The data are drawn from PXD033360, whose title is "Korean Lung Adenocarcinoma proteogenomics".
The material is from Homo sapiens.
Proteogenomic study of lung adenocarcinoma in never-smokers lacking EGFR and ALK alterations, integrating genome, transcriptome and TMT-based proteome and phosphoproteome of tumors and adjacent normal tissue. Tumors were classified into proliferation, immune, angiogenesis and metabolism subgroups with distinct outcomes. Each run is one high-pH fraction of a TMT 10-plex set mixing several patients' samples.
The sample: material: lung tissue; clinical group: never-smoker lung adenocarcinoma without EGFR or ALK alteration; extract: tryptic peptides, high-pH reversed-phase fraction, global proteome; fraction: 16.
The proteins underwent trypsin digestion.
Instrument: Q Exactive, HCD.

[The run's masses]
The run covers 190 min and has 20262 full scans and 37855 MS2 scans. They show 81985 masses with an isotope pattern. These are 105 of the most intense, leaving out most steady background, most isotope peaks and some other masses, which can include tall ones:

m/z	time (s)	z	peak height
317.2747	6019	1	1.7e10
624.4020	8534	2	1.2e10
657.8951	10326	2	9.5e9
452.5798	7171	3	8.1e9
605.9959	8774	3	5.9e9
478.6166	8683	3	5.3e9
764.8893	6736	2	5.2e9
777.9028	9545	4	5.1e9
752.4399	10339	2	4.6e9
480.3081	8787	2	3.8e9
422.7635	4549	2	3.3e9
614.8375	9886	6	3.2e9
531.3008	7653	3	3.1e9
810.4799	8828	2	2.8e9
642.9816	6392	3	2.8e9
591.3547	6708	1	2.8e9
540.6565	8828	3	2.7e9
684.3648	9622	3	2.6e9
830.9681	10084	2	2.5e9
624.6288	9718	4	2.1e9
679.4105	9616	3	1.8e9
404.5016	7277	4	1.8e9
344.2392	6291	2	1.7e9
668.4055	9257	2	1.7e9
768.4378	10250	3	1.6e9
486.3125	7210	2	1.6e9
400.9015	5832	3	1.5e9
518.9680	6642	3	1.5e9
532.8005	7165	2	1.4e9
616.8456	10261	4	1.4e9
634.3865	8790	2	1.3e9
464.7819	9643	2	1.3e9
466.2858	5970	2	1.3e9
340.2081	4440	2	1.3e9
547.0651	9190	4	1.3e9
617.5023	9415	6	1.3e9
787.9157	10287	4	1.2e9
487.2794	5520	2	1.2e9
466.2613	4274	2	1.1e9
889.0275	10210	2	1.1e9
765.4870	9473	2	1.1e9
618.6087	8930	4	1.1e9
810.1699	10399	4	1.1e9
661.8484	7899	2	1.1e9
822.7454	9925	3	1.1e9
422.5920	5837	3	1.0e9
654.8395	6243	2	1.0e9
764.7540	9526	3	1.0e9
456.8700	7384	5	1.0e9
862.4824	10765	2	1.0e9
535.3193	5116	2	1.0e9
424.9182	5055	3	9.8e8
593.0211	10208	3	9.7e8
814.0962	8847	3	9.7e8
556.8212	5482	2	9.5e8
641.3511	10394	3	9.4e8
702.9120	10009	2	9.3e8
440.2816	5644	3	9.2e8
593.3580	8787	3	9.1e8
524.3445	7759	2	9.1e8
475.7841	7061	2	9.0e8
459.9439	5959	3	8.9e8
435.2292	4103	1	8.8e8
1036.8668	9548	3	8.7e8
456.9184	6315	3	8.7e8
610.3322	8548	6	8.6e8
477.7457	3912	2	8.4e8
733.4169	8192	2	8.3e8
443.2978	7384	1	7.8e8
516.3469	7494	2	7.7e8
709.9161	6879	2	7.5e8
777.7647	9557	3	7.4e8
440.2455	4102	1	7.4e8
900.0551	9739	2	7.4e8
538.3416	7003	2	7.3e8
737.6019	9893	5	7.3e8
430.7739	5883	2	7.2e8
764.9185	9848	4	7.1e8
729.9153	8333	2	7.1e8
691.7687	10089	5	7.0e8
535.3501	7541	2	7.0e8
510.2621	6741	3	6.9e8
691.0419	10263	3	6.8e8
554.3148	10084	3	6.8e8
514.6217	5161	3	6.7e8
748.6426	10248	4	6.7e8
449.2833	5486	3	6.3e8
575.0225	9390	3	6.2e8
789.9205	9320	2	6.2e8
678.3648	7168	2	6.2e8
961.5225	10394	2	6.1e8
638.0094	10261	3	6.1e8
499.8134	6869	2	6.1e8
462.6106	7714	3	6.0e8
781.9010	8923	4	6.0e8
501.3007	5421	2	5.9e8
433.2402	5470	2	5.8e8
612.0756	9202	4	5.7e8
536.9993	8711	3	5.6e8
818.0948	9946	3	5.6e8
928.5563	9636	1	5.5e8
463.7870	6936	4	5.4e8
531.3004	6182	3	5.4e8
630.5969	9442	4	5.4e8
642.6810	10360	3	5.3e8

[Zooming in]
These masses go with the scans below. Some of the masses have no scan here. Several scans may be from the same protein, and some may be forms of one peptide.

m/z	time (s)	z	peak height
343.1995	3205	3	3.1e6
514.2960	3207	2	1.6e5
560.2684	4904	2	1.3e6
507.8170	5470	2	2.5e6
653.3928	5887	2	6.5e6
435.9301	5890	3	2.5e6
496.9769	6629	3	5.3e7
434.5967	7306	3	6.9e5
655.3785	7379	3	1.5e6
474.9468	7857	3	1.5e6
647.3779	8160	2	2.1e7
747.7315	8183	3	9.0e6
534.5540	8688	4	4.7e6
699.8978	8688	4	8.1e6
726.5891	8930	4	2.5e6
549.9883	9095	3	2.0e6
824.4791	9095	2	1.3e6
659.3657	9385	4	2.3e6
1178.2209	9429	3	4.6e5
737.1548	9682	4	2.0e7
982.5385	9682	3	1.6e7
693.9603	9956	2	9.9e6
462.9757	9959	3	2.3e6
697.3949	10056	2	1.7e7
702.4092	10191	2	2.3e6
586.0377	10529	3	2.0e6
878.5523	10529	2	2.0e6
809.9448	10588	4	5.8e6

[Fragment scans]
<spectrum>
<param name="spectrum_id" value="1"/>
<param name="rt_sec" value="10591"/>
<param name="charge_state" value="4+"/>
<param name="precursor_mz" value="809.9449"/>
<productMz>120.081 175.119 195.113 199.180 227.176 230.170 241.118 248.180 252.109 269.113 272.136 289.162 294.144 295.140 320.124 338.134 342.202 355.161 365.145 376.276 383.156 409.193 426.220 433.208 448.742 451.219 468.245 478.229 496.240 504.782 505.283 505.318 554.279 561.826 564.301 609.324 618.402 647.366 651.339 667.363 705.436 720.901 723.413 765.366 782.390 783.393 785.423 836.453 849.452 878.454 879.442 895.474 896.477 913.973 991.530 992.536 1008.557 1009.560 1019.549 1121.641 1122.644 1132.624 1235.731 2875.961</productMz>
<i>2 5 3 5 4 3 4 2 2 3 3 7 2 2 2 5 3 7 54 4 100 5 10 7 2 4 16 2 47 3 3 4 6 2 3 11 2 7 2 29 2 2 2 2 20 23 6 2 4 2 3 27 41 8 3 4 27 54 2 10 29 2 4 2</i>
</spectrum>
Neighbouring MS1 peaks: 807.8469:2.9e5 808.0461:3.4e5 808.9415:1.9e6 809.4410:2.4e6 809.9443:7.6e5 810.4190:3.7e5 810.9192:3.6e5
Labelled peaks: nothing assigned
ID: no confident match

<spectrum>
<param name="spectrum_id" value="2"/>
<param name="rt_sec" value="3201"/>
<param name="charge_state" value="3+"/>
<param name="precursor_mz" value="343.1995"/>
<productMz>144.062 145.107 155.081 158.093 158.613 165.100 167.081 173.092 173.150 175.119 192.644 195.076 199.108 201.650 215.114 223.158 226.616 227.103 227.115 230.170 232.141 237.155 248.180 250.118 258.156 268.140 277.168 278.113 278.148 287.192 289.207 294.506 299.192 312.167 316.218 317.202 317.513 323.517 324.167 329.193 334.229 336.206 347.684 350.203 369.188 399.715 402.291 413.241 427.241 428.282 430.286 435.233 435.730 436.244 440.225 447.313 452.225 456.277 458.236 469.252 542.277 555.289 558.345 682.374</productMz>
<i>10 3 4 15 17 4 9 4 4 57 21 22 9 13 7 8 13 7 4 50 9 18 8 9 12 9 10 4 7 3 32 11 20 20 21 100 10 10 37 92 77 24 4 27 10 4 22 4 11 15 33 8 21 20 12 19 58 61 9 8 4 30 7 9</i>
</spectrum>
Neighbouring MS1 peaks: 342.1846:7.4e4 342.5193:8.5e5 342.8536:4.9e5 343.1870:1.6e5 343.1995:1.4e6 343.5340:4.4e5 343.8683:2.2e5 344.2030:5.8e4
Labelled peaks: 155.081 internal PG, 158.093 y1-NH3, 165.100 y3²⁺, 175.119 y1, 199.108 internal PE-CO, 215.114 y2-NH3, 227.103 internal PE, 230.170 intact tag, 232.141 y2, 237.155 b2²⁺, 277.168 b3-NH3²⁺, 278.148 y5²⁺, 289.207 a1, 312.167 y3-NH3, 317.202 b1, 329.193 y3, 347.684 y6-NH3²⁺, 350.203 b4²⁺, 427.241 b6²⁺, 440.225 y4-H2O, 456.277 b2-NH3, 458.236 y4, 555.289 y5, 682.374 b4-NH3
ID: (+229.16)-SRPEPGR
Confidence: secure, 99%

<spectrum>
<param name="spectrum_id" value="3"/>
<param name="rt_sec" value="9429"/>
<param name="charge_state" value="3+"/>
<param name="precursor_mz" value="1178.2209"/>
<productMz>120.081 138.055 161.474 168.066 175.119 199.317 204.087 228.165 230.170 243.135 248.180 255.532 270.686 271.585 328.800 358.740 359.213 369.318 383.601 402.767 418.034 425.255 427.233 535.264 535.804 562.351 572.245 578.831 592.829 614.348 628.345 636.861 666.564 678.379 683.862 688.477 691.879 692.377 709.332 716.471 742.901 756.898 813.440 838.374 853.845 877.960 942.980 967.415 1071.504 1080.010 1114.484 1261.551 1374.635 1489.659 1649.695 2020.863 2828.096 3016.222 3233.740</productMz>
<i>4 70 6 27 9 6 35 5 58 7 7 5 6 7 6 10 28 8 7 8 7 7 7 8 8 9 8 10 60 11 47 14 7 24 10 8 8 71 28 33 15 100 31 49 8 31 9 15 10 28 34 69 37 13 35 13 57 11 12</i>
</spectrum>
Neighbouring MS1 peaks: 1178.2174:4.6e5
Labelled peaks: 120.081 imm(F), 175.119 y1, 230.170 intact tag, 243.135 internal EL, 358.740 b2²⁺, 359.213 b1, 535.264 y4, 535.804 b5²⁺, 592.829 b6²⁺, 628.345 b7²⁺, 683.862 b8-NH3²⁺, 688.477 a2, 692.377 b8²⁺, 709.332 y6, 716.471 b2, 756.898 b9²⁺, 813.440 b10²⁺, 838.374 y7, 877.960 b11²⁺, 967.415 y8, 1071.504 b14-NH3²⁺, 1080.010 b14²⁺, 1114.484 y9, 1261.551 y10, 1374.635 y11, 1489.659 y12, 1649.695 y13, 2020.863 y16
ID: (+229.16)-EK(+229.16)PPC(+57.02)NAQELEEC(+57.02)DIFFEESSSLC(+57.02)R
Confidence: secure, 99%

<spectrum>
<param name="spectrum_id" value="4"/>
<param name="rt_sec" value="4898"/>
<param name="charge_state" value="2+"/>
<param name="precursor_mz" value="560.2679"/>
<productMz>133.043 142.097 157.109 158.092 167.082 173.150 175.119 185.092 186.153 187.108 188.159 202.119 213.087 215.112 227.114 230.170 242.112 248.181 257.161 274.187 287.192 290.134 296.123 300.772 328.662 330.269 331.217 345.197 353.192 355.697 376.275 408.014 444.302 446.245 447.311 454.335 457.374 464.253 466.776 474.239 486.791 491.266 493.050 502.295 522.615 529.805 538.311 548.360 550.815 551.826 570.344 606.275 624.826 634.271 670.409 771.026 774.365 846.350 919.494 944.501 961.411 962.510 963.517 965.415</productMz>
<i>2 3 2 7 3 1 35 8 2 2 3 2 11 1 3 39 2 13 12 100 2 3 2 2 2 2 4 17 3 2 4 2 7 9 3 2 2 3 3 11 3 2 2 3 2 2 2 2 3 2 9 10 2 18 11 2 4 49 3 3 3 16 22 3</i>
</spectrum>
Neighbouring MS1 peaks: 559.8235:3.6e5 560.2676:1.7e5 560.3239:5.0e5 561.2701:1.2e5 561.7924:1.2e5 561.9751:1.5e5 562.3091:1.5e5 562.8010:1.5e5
Labelled peaks: 133.043 imm(C(cam)), 157.109 y1-H2O, 158.092 y1-NH3, 175.119 y1, 185.092 internal PD-CO, 213.087 internal PD, 230.170 intact tag, 257.161 y2-NH3, 274.187 y2, 345.197 b1, 446.245 a2, 474.239 b2, 606.275 a3, 634.271 b3, 846.350 b5
ID: (+229.16)-DEC(+57.02)PDVR
Confidence: probable, 90%

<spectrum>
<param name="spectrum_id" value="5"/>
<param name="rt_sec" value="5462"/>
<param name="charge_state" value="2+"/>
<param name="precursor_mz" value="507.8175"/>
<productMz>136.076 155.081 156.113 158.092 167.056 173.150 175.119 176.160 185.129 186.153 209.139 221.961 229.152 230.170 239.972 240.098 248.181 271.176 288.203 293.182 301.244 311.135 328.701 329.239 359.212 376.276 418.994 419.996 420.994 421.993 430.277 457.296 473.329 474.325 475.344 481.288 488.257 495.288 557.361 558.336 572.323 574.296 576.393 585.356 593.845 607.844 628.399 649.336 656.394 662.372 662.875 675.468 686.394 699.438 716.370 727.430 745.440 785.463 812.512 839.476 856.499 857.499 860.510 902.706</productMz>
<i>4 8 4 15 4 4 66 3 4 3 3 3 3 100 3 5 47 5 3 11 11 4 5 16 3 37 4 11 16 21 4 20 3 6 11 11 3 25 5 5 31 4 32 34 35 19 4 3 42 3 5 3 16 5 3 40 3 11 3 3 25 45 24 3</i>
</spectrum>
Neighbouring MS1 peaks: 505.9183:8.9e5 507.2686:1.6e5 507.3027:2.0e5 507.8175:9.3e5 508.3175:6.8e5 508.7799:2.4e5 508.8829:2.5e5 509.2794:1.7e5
Labelled peaks: 158.092 y1-NH3, 175.119 y1, 230.170 intact tag, 271.176 y2-NH3, 288.203 y2, 301.244 a1, 329.239 b1, 430.277 y4, 457.296 b2, 557.361 a3, 558.336 y5, 585.356 b3, 628.399 a4, 656.394 b4, 686.394 y6, 699.438 a5, 727.430 b5
ID: (+229.16)-VQQAALR
Confidence: secure, 99%

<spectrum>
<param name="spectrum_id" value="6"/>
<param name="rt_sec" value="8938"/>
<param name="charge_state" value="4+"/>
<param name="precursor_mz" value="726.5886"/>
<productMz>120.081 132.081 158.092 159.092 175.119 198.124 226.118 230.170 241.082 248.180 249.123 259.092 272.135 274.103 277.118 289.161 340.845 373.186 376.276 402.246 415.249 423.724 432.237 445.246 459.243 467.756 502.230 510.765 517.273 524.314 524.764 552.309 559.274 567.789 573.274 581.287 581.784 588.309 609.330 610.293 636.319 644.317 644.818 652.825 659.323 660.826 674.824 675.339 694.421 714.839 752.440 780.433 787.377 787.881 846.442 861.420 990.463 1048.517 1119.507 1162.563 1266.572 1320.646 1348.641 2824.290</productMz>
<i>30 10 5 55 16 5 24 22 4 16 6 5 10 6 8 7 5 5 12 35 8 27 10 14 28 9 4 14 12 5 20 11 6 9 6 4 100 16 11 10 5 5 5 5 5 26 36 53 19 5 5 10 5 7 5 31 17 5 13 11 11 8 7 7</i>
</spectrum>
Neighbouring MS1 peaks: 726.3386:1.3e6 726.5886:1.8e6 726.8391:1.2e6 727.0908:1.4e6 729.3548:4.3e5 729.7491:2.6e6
Labelled peaks: 120.081 imm(F), 158.092 y1-NH3, 159.092 imm(W), 175.119 y1, 230.170 intact tag, 272.135 y2-NH3, 274.103 internal SAD, 289.161 y2, 373.186 internal PQF, 402.246 y3, 415.249 b2, 502.230 internal PQFE, 517.273 y4, 524.314 a3, 552.309 b3, 588.309 y5, 609.330 b4, 675.339 y6, 846.442 b7-CH4SO, 861.420 y7, 990.463 y8, 1048.517 b9-CH4SO, 1119.507 y9, 1162.563 b10-CH4SO, 1266.572 y10, 1348.641 b11-CH4SO
ID: (+229.16)-ANHGPGM(+15.99)AMNWPQFEEWSADLNR
Confidence: uncertain, 50%
Competing matches: (+229.16)-ANHGPGMAM(+15.99)NWPQFEEWSADLNR, uncertain, 45%
The peaks do not settle the modification site.

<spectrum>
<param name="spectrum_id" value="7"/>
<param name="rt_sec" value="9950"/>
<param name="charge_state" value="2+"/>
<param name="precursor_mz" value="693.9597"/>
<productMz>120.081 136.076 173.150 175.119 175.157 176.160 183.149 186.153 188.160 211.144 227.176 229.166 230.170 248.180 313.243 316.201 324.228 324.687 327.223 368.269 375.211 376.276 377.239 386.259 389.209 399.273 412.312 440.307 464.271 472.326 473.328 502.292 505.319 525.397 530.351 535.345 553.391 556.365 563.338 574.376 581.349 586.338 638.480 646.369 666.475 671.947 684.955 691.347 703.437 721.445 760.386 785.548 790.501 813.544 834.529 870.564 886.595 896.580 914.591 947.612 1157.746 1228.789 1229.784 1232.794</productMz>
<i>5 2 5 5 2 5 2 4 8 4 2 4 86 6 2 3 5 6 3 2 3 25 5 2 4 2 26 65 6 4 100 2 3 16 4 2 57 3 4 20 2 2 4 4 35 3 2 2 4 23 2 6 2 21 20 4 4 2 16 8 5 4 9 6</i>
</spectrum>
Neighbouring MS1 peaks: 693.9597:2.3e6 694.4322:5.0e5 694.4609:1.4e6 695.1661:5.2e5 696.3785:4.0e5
Labelled peaks: 120.081 imm(F), 227.176 internal LI, 230.170 intact tag, 327.223 b1, 376.276 y1, 412.312 a2, 440.307 b2, 473.328 y2, 525.397 a3, 553.391 b3, 556.365 y3-H2O, 574.376 y3, 638.480 a4, 666.475 b4, 684.955 precursor-H2O²⁺, 703.437 y4-H2O, 721.445 y4, 785.548 a5, 813.544 b5, 834.529 y5, 886.595 a6, 896.580 b6-H2O, 914.591 b6, 947.612 y6
ID: (+229.16)-PLIIFTPK(+229.16)
Confidence: secure, 99%

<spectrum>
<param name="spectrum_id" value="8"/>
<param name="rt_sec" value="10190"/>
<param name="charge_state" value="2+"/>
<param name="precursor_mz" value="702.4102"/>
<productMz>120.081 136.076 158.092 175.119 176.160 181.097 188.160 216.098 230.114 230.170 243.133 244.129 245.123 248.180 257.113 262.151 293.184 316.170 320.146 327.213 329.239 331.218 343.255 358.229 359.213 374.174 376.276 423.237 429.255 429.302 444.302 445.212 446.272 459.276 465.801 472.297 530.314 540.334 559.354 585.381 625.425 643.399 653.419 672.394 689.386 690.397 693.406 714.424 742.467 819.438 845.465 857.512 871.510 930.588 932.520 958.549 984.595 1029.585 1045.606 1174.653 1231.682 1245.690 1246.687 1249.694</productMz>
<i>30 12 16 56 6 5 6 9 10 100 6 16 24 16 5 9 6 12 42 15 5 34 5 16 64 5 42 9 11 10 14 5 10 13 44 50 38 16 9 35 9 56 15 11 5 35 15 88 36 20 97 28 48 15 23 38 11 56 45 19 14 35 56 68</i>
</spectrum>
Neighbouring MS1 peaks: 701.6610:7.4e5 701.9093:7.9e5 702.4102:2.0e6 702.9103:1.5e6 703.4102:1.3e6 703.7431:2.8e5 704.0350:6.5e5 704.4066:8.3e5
Labelled peaks: 158.092 y1-NH3, 175.119 y1, 230.170 intact tag, 243.133 internal IE, 245.123 y2-NH3, 262.151 y2, 316.170 internal MLA, 331.218 a1, 359.213 b1, 374.174 internal IEM, 429.255 internal MLAI, 444.302 a2, 445.212 internal EMLA, 446.272 y4, 472.297 b2, 559.354 y5, 585.381 b3, 690.397 y6, 693.406 precursor-H2O²⁺, 714.424 b4, 819.438 y7, 845.465 b5, 932.520 y8, 958.549 b6, 1029.585 b7, 1045.606 y9
ID: (+229.16)-ELIEMLAISR
Confidence: secure, 99%

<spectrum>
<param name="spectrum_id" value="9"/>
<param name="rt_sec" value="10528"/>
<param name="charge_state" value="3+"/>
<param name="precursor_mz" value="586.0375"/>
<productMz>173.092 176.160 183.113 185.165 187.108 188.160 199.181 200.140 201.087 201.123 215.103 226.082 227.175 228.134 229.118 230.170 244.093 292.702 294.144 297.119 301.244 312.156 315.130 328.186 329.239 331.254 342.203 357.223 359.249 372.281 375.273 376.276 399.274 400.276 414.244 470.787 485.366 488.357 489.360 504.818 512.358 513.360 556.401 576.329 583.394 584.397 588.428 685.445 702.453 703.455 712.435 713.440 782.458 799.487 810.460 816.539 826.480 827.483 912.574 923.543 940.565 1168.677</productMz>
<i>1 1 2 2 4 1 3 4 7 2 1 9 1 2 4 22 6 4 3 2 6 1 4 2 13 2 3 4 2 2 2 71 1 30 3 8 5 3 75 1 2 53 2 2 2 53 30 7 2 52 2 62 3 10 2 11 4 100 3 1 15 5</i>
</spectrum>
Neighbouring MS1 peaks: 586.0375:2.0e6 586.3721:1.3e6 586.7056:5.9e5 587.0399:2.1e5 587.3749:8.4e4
Labelled peaks: 173.092 internal AE-CO, 187.108 internal DV-CO, 199.181 internal LL-CO, 200.140 internal NL-CO, 201.087 internal AE, 201.123 internal LD-CO, 215.103 internal DV, 226.082 internal EN-H2O, 227.175 internal LL, 228.134 internal NL, 229.118 internal LD, 230.170 intact tag, 244.093 internal EN, 297.119 internal AEN-H2O, 301.244 a1, 315.130 internal AEN, 328.186 internal LDV, 329.239 b1, 342.203 internal LLD, 359.249 y1-NH3, 372.281 a2, 376.276 y1, 400.276 b2, 485.366 a3, 489.360 y2, 513.360 b3, 556.401 a4, 584.397 b4, 588.428 y3, 685.445 y4-H2O, 703.455 y4, 713.440 b5, 799.487 a6, 810.460 b6-NH3, 816.539 y5, 827.483 b6, 912.574 a7, 923.543 b7-NH3, 940.565 b7, 1168.677 b9
ID: (+229.16)-VAIAENLLDVIK(+229.16)
Confidence: secure, 99%

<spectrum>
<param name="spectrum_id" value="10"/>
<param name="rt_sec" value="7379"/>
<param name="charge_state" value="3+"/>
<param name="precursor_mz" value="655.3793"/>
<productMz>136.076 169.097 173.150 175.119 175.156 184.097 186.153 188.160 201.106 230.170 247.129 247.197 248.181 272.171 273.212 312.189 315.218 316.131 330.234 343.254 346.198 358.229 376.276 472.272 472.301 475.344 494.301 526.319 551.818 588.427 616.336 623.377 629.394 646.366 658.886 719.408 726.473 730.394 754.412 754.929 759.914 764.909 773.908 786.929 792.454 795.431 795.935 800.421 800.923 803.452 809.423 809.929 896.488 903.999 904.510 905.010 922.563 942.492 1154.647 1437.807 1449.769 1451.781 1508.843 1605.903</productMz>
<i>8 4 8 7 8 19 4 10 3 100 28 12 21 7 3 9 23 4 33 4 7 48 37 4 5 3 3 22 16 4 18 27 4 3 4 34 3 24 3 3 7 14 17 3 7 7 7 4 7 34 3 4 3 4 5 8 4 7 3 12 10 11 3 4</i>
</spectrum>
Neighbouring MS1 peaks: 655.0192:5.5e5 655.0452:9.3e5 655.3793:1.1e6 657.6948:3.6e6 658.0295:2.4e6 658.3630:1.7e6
Labelled peaks: 136.076 imm(Y), 230.170 intact tag, 316.131 internal PMS, 330.234 a1, 358.229 b1, 376.276 y1, 526.319 b3, 623.377 b4, 629.394 y3-NH3, 719.408 y10²⁺, 754.412 b5, 754.929 y11²⁺, 792.454 y4-NH3, 803.452 y12²⁺, 922.563 y5, 942.492 b7, 1154.647 b9, 1437.807 y10, 1508.843 y11, 1605.903 y12
ID: (+229.16)-QPAPMSTVLYNRK(+229.16) selected as M+1
Confidence: secure, 99%

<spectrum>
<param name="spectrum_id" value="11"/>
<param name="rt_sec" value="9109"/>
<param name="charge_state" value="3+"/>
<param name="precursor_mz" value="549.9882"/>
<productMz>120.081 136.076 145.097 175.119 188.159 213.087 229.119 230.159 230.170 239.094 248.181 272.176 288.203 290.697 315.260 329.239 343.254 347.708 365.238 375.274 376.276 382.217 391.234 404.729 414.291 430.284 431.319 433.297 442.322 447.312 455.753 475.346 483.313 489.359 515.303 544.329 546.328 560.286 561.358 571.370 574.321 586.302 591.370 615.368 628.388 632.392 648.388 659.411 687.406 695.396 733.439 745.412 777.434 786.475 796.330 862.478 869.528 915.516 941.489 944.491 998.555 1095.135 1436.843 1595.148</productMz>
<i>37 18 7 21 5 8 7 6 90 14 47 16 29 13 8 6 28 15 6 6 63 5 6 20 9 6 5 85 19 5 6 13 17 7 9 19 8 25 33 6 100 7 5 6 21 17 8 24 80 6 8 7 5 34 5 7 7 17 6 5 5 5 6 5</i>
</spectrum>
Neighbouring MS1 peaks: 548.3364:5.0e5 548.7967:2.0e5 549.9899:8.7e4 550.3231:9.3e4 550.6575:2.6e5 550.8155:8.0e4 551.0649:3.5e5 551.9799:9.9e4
Labelled peaks: 229.119 internal VE, 230.170 intact tag, 315.260 a1, 343.254 b1, 376.276 y1, 414.291 b2, 433.297 y2, 544.329 y3-NH3, 546.328 a3, 561.358 y3, 574.321 b3, 615.368 y4-NH3, 632.392 y4, 659.411 a4, 687.406 b4, 733.439 y5, 786.475 b5, 862.478 y6, 915.516 b6, 998.555 b7-H2O
ID: (+229.16)-LAC(+57.02)IVETAQGK(+229.16)
Confidence: secure, 99%

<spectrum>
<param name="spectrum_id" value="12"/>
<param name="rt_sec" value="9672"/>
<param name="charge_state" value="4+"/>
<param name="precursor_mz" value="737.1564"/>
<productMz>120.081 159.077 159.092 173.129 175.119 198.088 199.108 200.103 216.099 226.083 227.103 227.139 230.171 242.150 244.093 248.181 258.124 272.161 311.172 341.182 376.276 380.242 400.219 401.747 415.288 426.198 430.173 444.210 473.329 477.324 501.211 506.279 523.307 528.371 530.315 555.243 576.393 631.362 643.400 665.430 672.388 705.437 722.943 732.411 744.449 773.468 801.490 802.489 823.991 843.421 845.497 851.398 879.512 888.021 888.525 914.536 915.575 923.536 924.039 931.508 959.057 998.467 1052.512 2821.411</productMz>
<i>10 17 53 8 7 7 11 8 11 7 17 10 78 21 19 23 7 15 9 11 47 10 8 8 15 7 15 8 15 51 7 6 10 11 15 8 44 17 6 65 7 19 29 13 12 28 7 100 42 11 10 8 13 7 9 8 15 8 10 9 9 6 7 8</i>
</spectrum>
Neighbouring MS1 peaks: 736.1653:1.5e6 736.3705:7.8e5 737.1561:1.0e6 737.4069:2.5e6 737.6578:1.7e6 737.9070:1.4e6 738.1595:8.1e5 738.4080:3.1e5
Labelled peaks: 159.077 b2, 159.092 imm(W), 198.088 internal QS-H2O, 199.108 internal PE-CO, 200.103 internal AQ, 216.099 internal QS, 226.083 internal NE-H2O, 227.103 internal PE, 230.171 intact tag, 242.150 internal LQ, 244.093 internal NE, 258.124 internal WA, 272.161 b3, 376.276 y1, 400.219 b4, 401.747 y5²⁺, 415.288 internal GK(+229.16), 430.173 internal NEW, 444.210 internal SINE, 477.324 y2, 501.211 internal NEWA, 528.371 internal GK(+229.16)L, 530.315 internal DGK(+229.16), 576.393 y3, 631.362 internal TDGK(+229.16), 643.400 internal DGK(+229.16)L, 665.430 y8²⁺, 705.437 y4, 722.943 y9²⁺, 773.468 y10²⁺, 802.489 y5, 823.991 y11²⁺, 843.421 b8, 879.512 y12-NH3²⁺, 888.021 y12²⁺, 888.525 y12²⁺+i, 914.536 y13-H2O²⁺, 915.575 y6, 923.536 y13²⁺, 924.039 y13²⁺+i, 959.057 y14²⁺
ID: SALQSINEWAAQTTDGK(+229.16)LPEVTK(+229.16)
Confidence: secure, 99%

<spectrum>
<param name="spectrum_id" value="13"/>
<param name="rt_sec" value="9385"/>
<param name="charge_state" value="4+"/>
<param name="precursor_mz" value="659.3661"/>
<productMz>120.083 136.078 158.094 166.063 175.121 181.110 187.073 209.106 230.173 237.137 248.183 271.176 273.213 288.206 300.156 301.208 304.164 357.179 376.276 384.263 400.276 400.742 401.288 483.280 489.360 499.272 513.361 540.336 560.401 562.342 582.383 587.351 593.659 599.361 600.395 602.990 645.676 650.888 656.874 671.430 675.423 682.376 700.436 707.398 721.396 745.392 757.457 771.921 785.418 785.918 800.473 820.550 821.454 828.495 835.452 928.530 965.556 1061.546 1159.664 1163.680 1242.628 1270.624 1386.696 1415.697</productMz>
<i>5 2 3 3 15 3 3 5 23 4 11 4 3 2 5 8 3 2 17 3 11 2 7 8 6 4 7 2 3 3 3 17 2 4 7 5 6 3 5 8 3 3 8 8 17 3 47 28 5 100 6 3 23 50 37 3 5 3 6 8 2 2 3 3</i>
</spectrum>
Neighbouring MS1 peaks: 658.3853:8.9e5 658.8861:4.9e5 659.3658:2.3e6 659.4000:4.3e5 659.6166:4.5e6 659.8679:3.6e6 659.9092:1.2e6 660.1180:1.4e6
Labelled peaks: 158.094 y1-NH3, 175.121 y1, 187.073 internal GE, 230.173 intact tag, 237.137 internal VH, 271.176 y2-NH3, 273.213 a1, 288.206 y2, 300.156 internal LGE, 301.208 b1, 357.179 internal GLGE, 384.263 y3-NH3, 400.276 b2, 401.288 y3, 483.280 y9²⁺, 513.361 b3, 582.383 b4-H2O, 587.351 y5, 599.361 b9²⁺, 600.395 b4, 602.990 b14³⁺, 645.676 b16³⁺, 656.874 b10²⁺, 671.430 b5, 700.436 y6, 721.396 b11²⁺, 745.392 b19³⁺, 757.457 y7, 785.918 b12²⁺, 800.473 b6, 828.495 y8, 835.452 b13²⁺, 928.530 b7, 965.556 y9, 1061.546 y19²⁺
ID: (+229.16)-AVLSAEQLRDEEVHAGLGELLR
Confidence: secure, 99%

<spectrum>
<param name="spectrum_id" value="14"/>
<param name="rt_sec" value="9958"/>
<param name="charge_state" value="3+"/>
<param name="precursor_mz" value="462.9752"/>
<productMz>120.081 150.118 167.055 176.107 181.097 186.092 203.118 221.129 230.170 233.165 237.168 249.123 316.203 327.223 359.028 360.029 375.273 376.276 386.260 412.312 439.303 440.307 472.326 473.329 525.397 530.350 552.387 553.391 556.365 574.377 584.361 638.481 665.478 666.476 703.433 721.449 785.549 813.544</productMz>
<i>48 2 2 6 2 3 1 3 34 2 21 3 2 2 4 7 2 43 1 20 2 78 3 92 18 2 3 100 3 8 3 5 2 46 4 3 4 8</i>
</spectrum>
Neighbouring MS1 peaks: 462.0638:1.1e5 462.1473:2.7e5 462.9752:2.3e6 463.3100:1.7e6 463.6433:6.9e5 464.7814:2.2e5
Same neutral mass as scan 7, at another charge and at about the same time. The peaks in common include scan 7's b2, b3, b4, b5, y1, y2, y3 and y4.
Labelled peaks: 120.081 imm(F), 221.129 internal FT-CO, 230.170 intact tag, 237.168 y2²⁺, 249.123 internal FT, 327.223 b1, 376.276 y1, 412.312 a2, 440.307 b2, 473.329 y2, 525.397 a3, 553.391 b3, 556.365 y3-H2O, 574.377 y3, 638.481 a4, 666.476 b4, 703.433 y4-H2O, 721.449 y4, 785.549 a5, 813.544 b5
ID: (+229.16)-PLIIFTPK(+229.16)
Confidence: secure, 99%

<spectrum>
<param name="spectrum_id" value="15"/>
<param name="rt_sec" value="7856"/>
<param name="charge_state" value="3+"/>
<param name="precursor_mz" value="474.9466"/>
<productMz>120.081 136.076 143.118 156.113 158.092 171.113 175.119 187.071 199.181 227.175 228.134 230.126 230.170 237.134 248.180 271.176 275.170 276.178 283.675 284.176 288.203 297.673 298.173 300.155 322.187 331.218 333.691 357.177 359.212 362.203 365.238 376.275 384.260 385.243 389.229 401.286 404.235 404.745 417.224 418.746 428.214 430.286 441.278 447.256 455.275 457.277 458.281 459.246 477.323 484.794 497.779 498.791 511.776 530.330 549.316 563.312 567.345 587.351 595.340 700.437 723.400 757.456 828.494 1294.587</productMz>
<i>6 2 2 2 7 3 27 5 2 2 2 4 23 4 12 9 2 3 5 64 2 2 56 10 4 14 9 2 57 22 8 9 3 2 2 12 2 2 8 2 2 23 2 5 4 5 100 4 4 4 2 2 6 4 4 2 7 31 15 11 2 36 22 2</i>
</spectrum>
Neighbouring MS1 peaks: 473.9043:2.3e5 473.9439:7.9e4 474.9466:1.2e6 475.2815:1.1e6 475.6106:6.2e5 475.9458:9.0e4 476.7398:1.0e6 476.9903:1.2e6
Compared with scan 13, the neutral mass is about 1211.62 Da lighter. Recurring here: scan 13's y1, y2, y3, y5, y6, y7 and y8.
Labelled peaks: 143.118 internal GL-CO, 158.092 y1-NH3, 171.113 internal GL, 175.119 y1, 187.071 internal GE, 199.181 internal LL-CO, 227.175 internal LL, 228.134 internal GLG, 230.170 intact tag, 237.134 internal VH, 271.176 y2-NH3, 288.203 y2, 298.173 b3²⁺, 300.155 internal LGE, 331.218 a1, 333.691 b4²⁺, 357.177 internal GLGE, 359.212 b1, 362.203 b5²⁺, 384.260 y3-NH3, 401.286 y3, 418.746 b6²⁺, 430.286 a2, 447.256 b7²⁺, 458.281 b2, 511.776 b8²⁺, 530.330 y4, 567.345 a3, 587.351 y5, 595.340 b3, 700.437 y6, 723.400 b5, 757.456 y7, 828.494 y8
ID: (+229.16)-EVHAGLGELLR
Confidence: secure, 99%

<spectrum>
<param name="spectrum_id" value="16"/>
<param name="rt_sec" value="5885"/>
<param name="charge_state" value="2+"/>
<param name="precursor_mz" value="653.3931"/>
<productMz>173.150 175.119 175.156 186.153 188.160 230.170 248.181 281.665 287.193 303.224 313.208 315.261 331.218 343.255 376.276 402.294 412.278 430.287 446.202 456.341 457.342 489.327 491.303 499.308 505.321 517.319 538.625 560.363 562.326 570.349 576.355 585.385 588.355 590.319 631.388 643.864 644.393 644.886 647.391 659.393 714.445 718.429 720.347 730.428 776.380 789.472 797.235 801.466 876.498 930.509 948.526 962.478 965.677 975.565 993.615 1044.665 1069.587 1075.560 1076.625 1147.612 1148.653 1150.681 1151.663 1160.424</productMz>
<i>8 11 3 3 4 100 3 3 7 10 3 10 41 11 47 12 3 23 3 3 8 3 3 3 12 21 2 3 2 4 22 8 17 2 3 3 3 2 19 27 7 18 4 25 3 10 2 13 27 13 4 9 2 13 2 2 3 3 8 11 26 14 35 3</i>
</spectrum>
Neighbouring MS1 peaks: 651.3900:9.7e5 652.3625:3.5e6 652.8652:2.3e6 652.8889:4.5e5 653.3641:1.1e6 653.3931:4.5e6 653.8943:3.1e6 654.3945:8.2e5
Labelled peaks: 230.170 intact tag, 303.224 a1, 331.218 b1, 376.276 y1, 402.294 a2, 412.278 b2-H2O, 430.287 b2, 489.327 a3, 499.308 b3-H2O, 505.321 y2, 517.319 b3, 560.363 a4, 570.349 b4-H2O, 576.355 y3, 588.355 b4, 644.393 precursor-H2O²⁺, 647.391 y4, 659.393 b5, 718.429 y5, 730.428 b6, 789.472 y6, 801.466 b7, 876.498 y7, 930.509 b8, 975.565 y8
ID: (+229.16)-TVSAAAAEK(+229.16)
Confidence: secure, 99%

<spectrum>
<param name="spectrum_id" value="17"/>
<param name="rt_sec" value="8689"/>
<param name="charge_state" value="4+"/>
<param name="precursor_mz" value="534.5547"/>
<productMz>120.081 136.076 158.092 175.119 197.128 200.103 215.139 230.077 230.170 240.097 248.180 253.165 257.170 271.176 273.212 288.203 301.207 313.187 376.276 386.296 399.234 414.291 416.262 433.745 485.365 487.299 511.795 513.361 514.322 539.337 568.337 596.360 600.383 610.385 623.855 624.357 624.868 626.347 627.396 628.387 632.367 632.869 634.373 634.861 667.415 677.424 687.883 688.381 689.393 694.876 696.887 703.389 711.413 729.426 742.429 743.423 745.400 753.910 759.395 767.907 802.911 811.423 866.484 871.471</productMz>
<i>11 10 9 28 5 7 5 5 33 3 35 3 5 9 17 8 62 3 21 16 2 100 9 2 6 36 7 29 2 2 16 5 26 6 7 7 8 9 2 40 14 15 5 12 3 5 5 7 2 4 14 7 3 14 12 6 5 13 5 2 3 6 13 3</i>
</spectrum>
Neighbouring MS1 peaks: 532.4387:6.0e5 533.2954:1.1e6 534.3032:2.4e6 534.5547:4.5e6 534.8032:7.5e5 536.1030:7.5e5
Labelled peaks: 158.092 y1-NH3, 175.119 y1, 200.103 internal AQ, 230.077 internal DN, 230.170 intact tag, 271.176 y2-NH3, 273.212 a1, 288.203 y2, 301.207 b1, 313.187 internal LAQ, 386.296 a2, 399.234 y3-NH3, 414.291 b2, 416.262 y3, 433.745 y7²⁺, 485.365 a3, 487.299 y4, 511.795 y8²⁺, 513.361 b3, 568.337 y9²⁺, 600.383 y5, 623.855 y10-NH3²⁺, 624.357 y10-NH3²⁺+i, 626.347 b9-NH3²⁺, 628.387 b4, 632.367 y10²⁺, 632.869 y10²⁺+i, 634.861 b9²⁺, 687.883 y11-H2O²⁺, 688.381 y11-NH3²⁺, 694.876 b10-NH3²⁺, 696.887 y11²⁺, 703.389 b10²⁺, 711.413 y6-H2O, 729.426 y6, 742.429 b5, 745.400 y12-NH3²⁺, 753.910 y12²⁺, 759.395 b11-NH3²⁺, 767.907 b11²⁺, 802.911 y13-NH3²⁺, 811.423 y13²⁺, 866.484 y7, 871.471 b6
ID: (+229.16)-ALVDNEQLRHELAQLR selected as M+1
Confidence: secure, 99%

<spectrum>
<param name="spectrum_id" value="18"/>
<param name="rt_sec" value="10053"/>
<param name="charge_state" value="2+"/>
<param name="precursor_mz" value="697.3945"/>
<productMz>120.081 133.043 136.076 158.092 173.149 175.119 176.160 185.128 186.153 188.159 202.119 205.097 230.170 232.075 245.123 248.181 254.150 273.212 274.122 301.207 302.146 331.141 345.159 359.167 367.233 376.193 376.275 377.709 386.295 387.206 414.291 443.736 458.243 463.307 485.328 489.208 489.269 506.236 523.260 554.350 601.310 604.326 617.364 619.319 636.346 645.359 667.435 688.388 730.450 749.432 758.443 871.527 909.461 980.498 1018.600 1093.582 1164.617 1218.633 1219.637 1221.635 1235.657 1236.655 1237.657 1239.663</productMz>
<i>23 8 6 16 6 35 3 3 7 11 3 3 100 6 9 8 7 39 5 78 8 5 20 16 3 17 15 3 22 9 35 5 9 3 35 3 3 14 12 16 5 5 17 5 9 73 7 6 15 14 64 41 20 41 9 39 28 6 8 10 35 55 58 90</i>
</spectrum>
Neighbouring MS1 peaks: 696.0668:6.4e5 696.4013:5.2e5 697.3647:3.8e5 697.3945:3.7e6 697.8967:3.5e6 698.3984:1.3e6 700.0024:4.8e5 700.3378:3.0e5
Labelled peaks: 120.081 imm(F), 133.043 imm(C(cam)), 158.092 y1-NH3, 175.119 y1, 185.128 internal IA, 205.097 internal FG, 230.170 intact tag, 232.075 internal AC(+57.02), 245.123 y2-NH3, 273.212 a1, 274.122 internal C(+57.02)L, 301.207 b1, 302.146 y3-NH3, 345.159 internal IAC(+57.02), 359.167 y4-NH3, 376.193 y4, 386.295 a2, 387.206 internal C(+57.02)LL, 414.291 b2, 458.243 internal IAC(+57.02)L, 485.328 b3, 506.236 y5-NH3, 523.260 y5, 617.364 a4, 619.319 y6-NH3, 636.346 y6, 645.359 b4, 688.388 precursor-H2O²⁺, 730.450 a5, 749.432 y7, 758.443 b5, 871.527 b6, 909.461 y8, 980.498 y9, 1018.600 b7, 1093.582 y10
ID: (+229.16)-AIAC(+57.02)LLFGGSR
Confidence: secure, 99%

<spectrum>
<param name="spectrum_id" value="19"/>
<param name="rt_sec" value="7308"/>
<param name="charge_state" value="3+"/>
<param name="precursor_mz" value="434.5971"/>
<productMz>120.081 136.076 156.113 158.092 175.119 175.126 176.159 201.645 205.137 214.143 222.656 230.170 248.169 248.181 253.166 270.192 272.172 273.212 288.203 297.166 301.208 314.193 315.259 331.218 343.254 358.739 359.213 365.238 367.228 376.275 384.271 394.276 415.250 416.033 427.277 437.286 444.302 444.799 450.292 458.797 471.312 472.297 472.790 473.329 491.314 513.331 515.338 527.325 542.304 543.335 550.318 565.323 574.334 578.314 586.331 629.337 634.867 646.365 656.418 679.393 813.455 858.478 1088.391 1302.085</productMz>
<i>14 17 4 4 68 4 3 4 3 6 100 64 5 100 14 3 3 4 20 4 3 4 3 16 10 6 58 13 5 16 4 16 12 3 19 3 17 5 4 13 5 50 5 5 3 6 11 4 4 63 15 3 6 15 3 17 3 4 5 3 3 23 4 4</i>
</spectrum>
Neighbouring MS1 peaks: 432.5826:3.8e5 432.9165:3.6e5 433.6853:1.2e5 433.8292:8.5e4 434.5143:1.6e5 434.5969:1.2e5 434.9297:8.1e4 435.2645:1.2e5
Labelled peaks: 158.092 y1-NH3, 175.119 y1, 214.143 y3-NH3²⁺, 222.656 y3²⁺, 230.170 intact tag, 270.192 internal LR, 314.193 y2-NH3, 331.218 y2, 359.213 b1, 427.277 y3-NH3, 444.302 y3, 472.297 b2, 515.338 a3, 542.304 y4-NH3, 543.335 b3, 629.337 y5-NH3, 646.365 y5, 656.418 b4, 813.455 y7-NH3, 858.478 b6
ID: (+229.16)-ELALSDLRR
Confidence: secure, 99%

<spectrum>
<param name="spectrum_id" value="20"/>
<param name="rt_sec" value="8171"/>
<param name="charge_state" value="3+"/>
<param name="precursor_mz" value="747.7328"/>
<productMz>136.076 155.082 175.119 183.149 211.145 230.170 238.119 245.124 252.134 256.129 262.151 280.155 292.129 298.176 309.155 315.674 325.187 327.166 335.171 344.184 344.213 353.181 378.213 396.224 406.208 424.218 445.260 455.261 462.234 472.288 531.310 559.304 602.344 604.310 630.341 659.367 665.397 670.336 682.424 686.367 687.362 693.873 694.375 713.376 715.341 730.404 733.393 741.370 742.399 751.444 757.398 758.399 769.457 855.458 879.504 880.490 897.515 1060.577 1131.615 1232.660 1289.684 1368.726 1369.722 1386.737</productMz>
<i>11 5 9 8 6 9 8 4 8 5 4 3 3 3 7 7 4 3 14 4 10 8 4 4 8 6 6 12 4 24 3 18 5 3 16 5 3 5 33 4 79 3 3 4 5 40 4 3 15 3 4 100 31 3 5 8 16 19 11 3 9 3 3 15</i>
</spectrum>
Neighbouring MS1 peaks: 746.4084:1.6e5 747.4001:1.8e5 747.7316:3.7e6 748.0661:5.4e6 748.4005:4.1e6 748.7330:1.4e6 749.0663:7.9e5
Labelled peaks: 136.076 imm(Y), 155.082 internal PG, 175.119 y1, 183.149 internal PL-CO, 211.145 internal PL, 230.170 intact tag, 238.119 internal PGT-H2O, 245.124 y2-NH3, 252.134 internal PPG, 256.129 internal PGT, 262.151 y2, 292.129 internal YQ, 298.176 internal SPL, 327.166 internal PGTA, 344.213 b1, 353.181 internal PPGT, 424.218 internal PPGTA, 445.260 b2, 455.261 y4-NH3, 472.288 y4, 531.310 a3, 559.304 b3, 602.344 a4, 630.341 b4, 659.367 a5, 665.397 y6-NH3, 670.336 b5-NH3, 682.424 y6, 687.362 b5, 693.873 y13²⁺, 694.375 y13²⁺+i, 730.404 a6, 733.393 y14-H2O²⁺, 741.370 b6-NH3, 742.399 y14²⁺, 751.444 y7-H2O, 758.399 b6, 769.457 y7, 855.458 b7, 879.504 y8-H2O, 880.490 y8-NH3, 897.515 y8, 1060.577 y9, 1131.615 y10, 1232.660 y11, 1289.684 y12, 1368.726 y13-H2O, 1369.722 y13-NH3, 1386.737 y13
ID: (+229.16)-NTNAGAPPGTAYQSPLPLSR
Confidence: secure, 99%

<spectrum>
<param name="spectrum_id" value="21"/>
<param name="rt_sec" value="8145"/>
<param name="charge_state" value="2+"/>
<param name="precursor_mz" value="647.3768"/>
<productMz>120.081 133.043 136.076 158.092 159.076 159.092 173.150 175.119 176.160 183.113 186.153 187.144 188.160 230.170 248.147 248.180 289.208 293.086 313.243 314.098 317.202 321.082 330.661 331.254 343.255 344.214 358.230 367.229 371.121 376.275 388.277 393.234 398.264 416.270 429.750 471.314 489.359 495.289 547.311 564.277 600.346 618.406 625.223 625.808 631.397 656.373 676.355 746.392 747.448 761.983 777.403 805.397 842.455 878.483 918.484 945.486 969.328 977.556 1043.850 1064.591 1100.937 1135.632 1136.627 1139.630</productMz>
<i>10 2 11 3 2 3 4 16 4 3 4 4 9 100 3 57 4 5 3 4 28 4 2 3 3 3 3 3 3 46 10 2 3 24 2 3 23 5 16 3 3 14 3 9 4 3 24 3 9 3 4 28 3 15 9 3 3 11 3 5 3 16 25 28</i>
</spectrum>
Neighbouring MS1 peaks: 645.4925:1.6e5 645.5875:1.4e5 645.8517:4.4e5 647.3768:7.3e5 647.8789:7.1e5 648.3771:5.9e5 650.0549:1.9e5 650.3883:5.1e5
Labelled peaks: 230.170 intact tag, 289.208 a1, 317.202 b1, 376.275 y1, 388.277 a2, 398.264 b2-H2O, 416.270 b2, 489.359 y2, 547.311 b3, 618.406 y3, 676.355 b4, 747.448 y4, 777.403 a5, 805.397 b5, 878.483 y5, 918.484 b6, 977.556 y6
ID: (+229.16)-SVMEELK(+229.16)
Confidence: secure, 99%

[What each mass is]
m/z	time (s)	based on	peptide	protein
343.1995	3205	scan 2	(+229.16)-SRPEPGR	CDC42BPA
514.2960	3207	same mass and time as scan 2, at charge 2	(+229.16)-SRPEPGR	CDC42BPA
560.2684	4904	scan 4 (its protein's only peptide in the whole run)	(+229.16)-DEC(+57.02)PDVR	PPP2R1B (rests on one peptide)
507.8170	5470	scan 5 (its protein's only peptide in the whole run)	(+229.16)-VQQAALR	NOP53 (rests on one peptide)
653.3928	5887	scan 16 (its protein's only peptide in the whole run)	(+229.16)-TVSAAAAEK(+229.16)	NUDCD3 (rests on one peptide)
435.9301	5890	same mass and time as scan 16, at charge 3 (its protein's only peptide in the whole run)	(+229.16)-TVSAAAAEK(+229.16)	NUDCD3 (rests on one peptide)
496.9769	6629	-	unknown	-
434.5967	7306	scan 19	(+229.16)-ELALSDLRR	CEP135
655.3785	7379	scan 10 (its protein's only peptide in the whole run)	(+229.16)-QPAPMSTVLYNRK(+229.16) selected as M+1	NUDCD1 (rests on one peptide)
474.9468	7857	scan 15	(+229.16)-EVHAGLGELLR	SERPINH1
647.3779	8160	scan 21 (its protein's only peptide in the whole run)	(+229.16)-SVMEELK(+229.16)	MAGOHB (or a close relative) (rests on one peptide)
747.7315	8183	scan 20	(+229.16)-NTNAGAPPGTAYQSPLPLSR	OGDH
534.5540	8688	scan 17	(+229.16)-ALVDNEQLRHELAQLR selected as M+1	HIP1R
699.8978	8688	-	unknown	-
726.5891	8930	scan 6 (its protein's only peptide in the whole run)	(+229.16)-ANHGPGM(+15.99)AMNWPQFEEWSADLNR (site uncertain)	PACSIN2 (rests on one peptide)
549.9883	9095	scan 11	(+229.16)-LAC(+57.02)IVETAQGK(+229.16)	DHX29
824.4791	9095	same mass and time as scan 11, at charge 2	(+229.16)-LAC(+57.02)IVETAQGK(+229.16)	DHX29
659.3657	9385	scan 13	(+229.16)-AVLSAEQLRDEEVHAGLGELLR	SERPINH1
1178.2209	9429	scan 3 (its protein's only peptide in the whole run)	(+229.16)-EK(+229.16)PPC(+57.02)NAQELEEC(+57.02)DIFFEESSSLC(+57.02)R	NUDCD1 (rests on one peptide)
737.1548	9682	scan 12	SALQSINEWAAQTTDGK(+229.16)LPEVTK(+229.16)	SERPINH1
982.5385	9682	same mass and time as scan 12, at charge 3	SALQSINEWAAQTTDGK(+229.16)LPEVTK(+229.16)	SERPINH1
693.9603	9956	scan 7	(+229.16)-PLIIFTPK(+229.16)	OGDH (or a close relative)
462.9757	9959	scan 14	(+229.16)-PLIIFTPK(+229.16)	OGDH (or a close relative)
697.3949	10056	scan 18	(+229.16)-AIAC(+57.02)LLFGGSR	MCM5
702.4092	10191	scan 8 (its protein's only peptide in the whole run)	(+229.16)-ELIEMLAISR	MED4 (rests on one peptide)
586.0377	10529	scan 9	(+229.16)-VAIAENLLDVIK(+229.16)	AHCTF1
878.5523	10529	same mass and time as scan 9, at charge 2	(+229.16)-VAIAENLLDVIK(+229.16)	AHCTF1
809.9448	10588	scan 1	unknown	-

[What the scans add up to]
- Scans 3 and 10: 2 peptides of NudC domain-containing protein 1 (NUDCD1, Q96RS6). These scans cover residues 398-422 and 522-534 of its 583 residues.
- Scans 7, 14 and 20: 2 peptides of 2-oxoglutarate dehydrogenase complex component E1 (OGDH, Q02218). These scans cover residues 82-101 and 853-860 of its 1023 residues. 1 of the peptides could also come from a close relative.
- Scans 12, 13 and 15: 3 peptides of Serpin H1 (SERPINH1, P50454). These scans cover residues 95-116 and 168-190 of its 418 residues.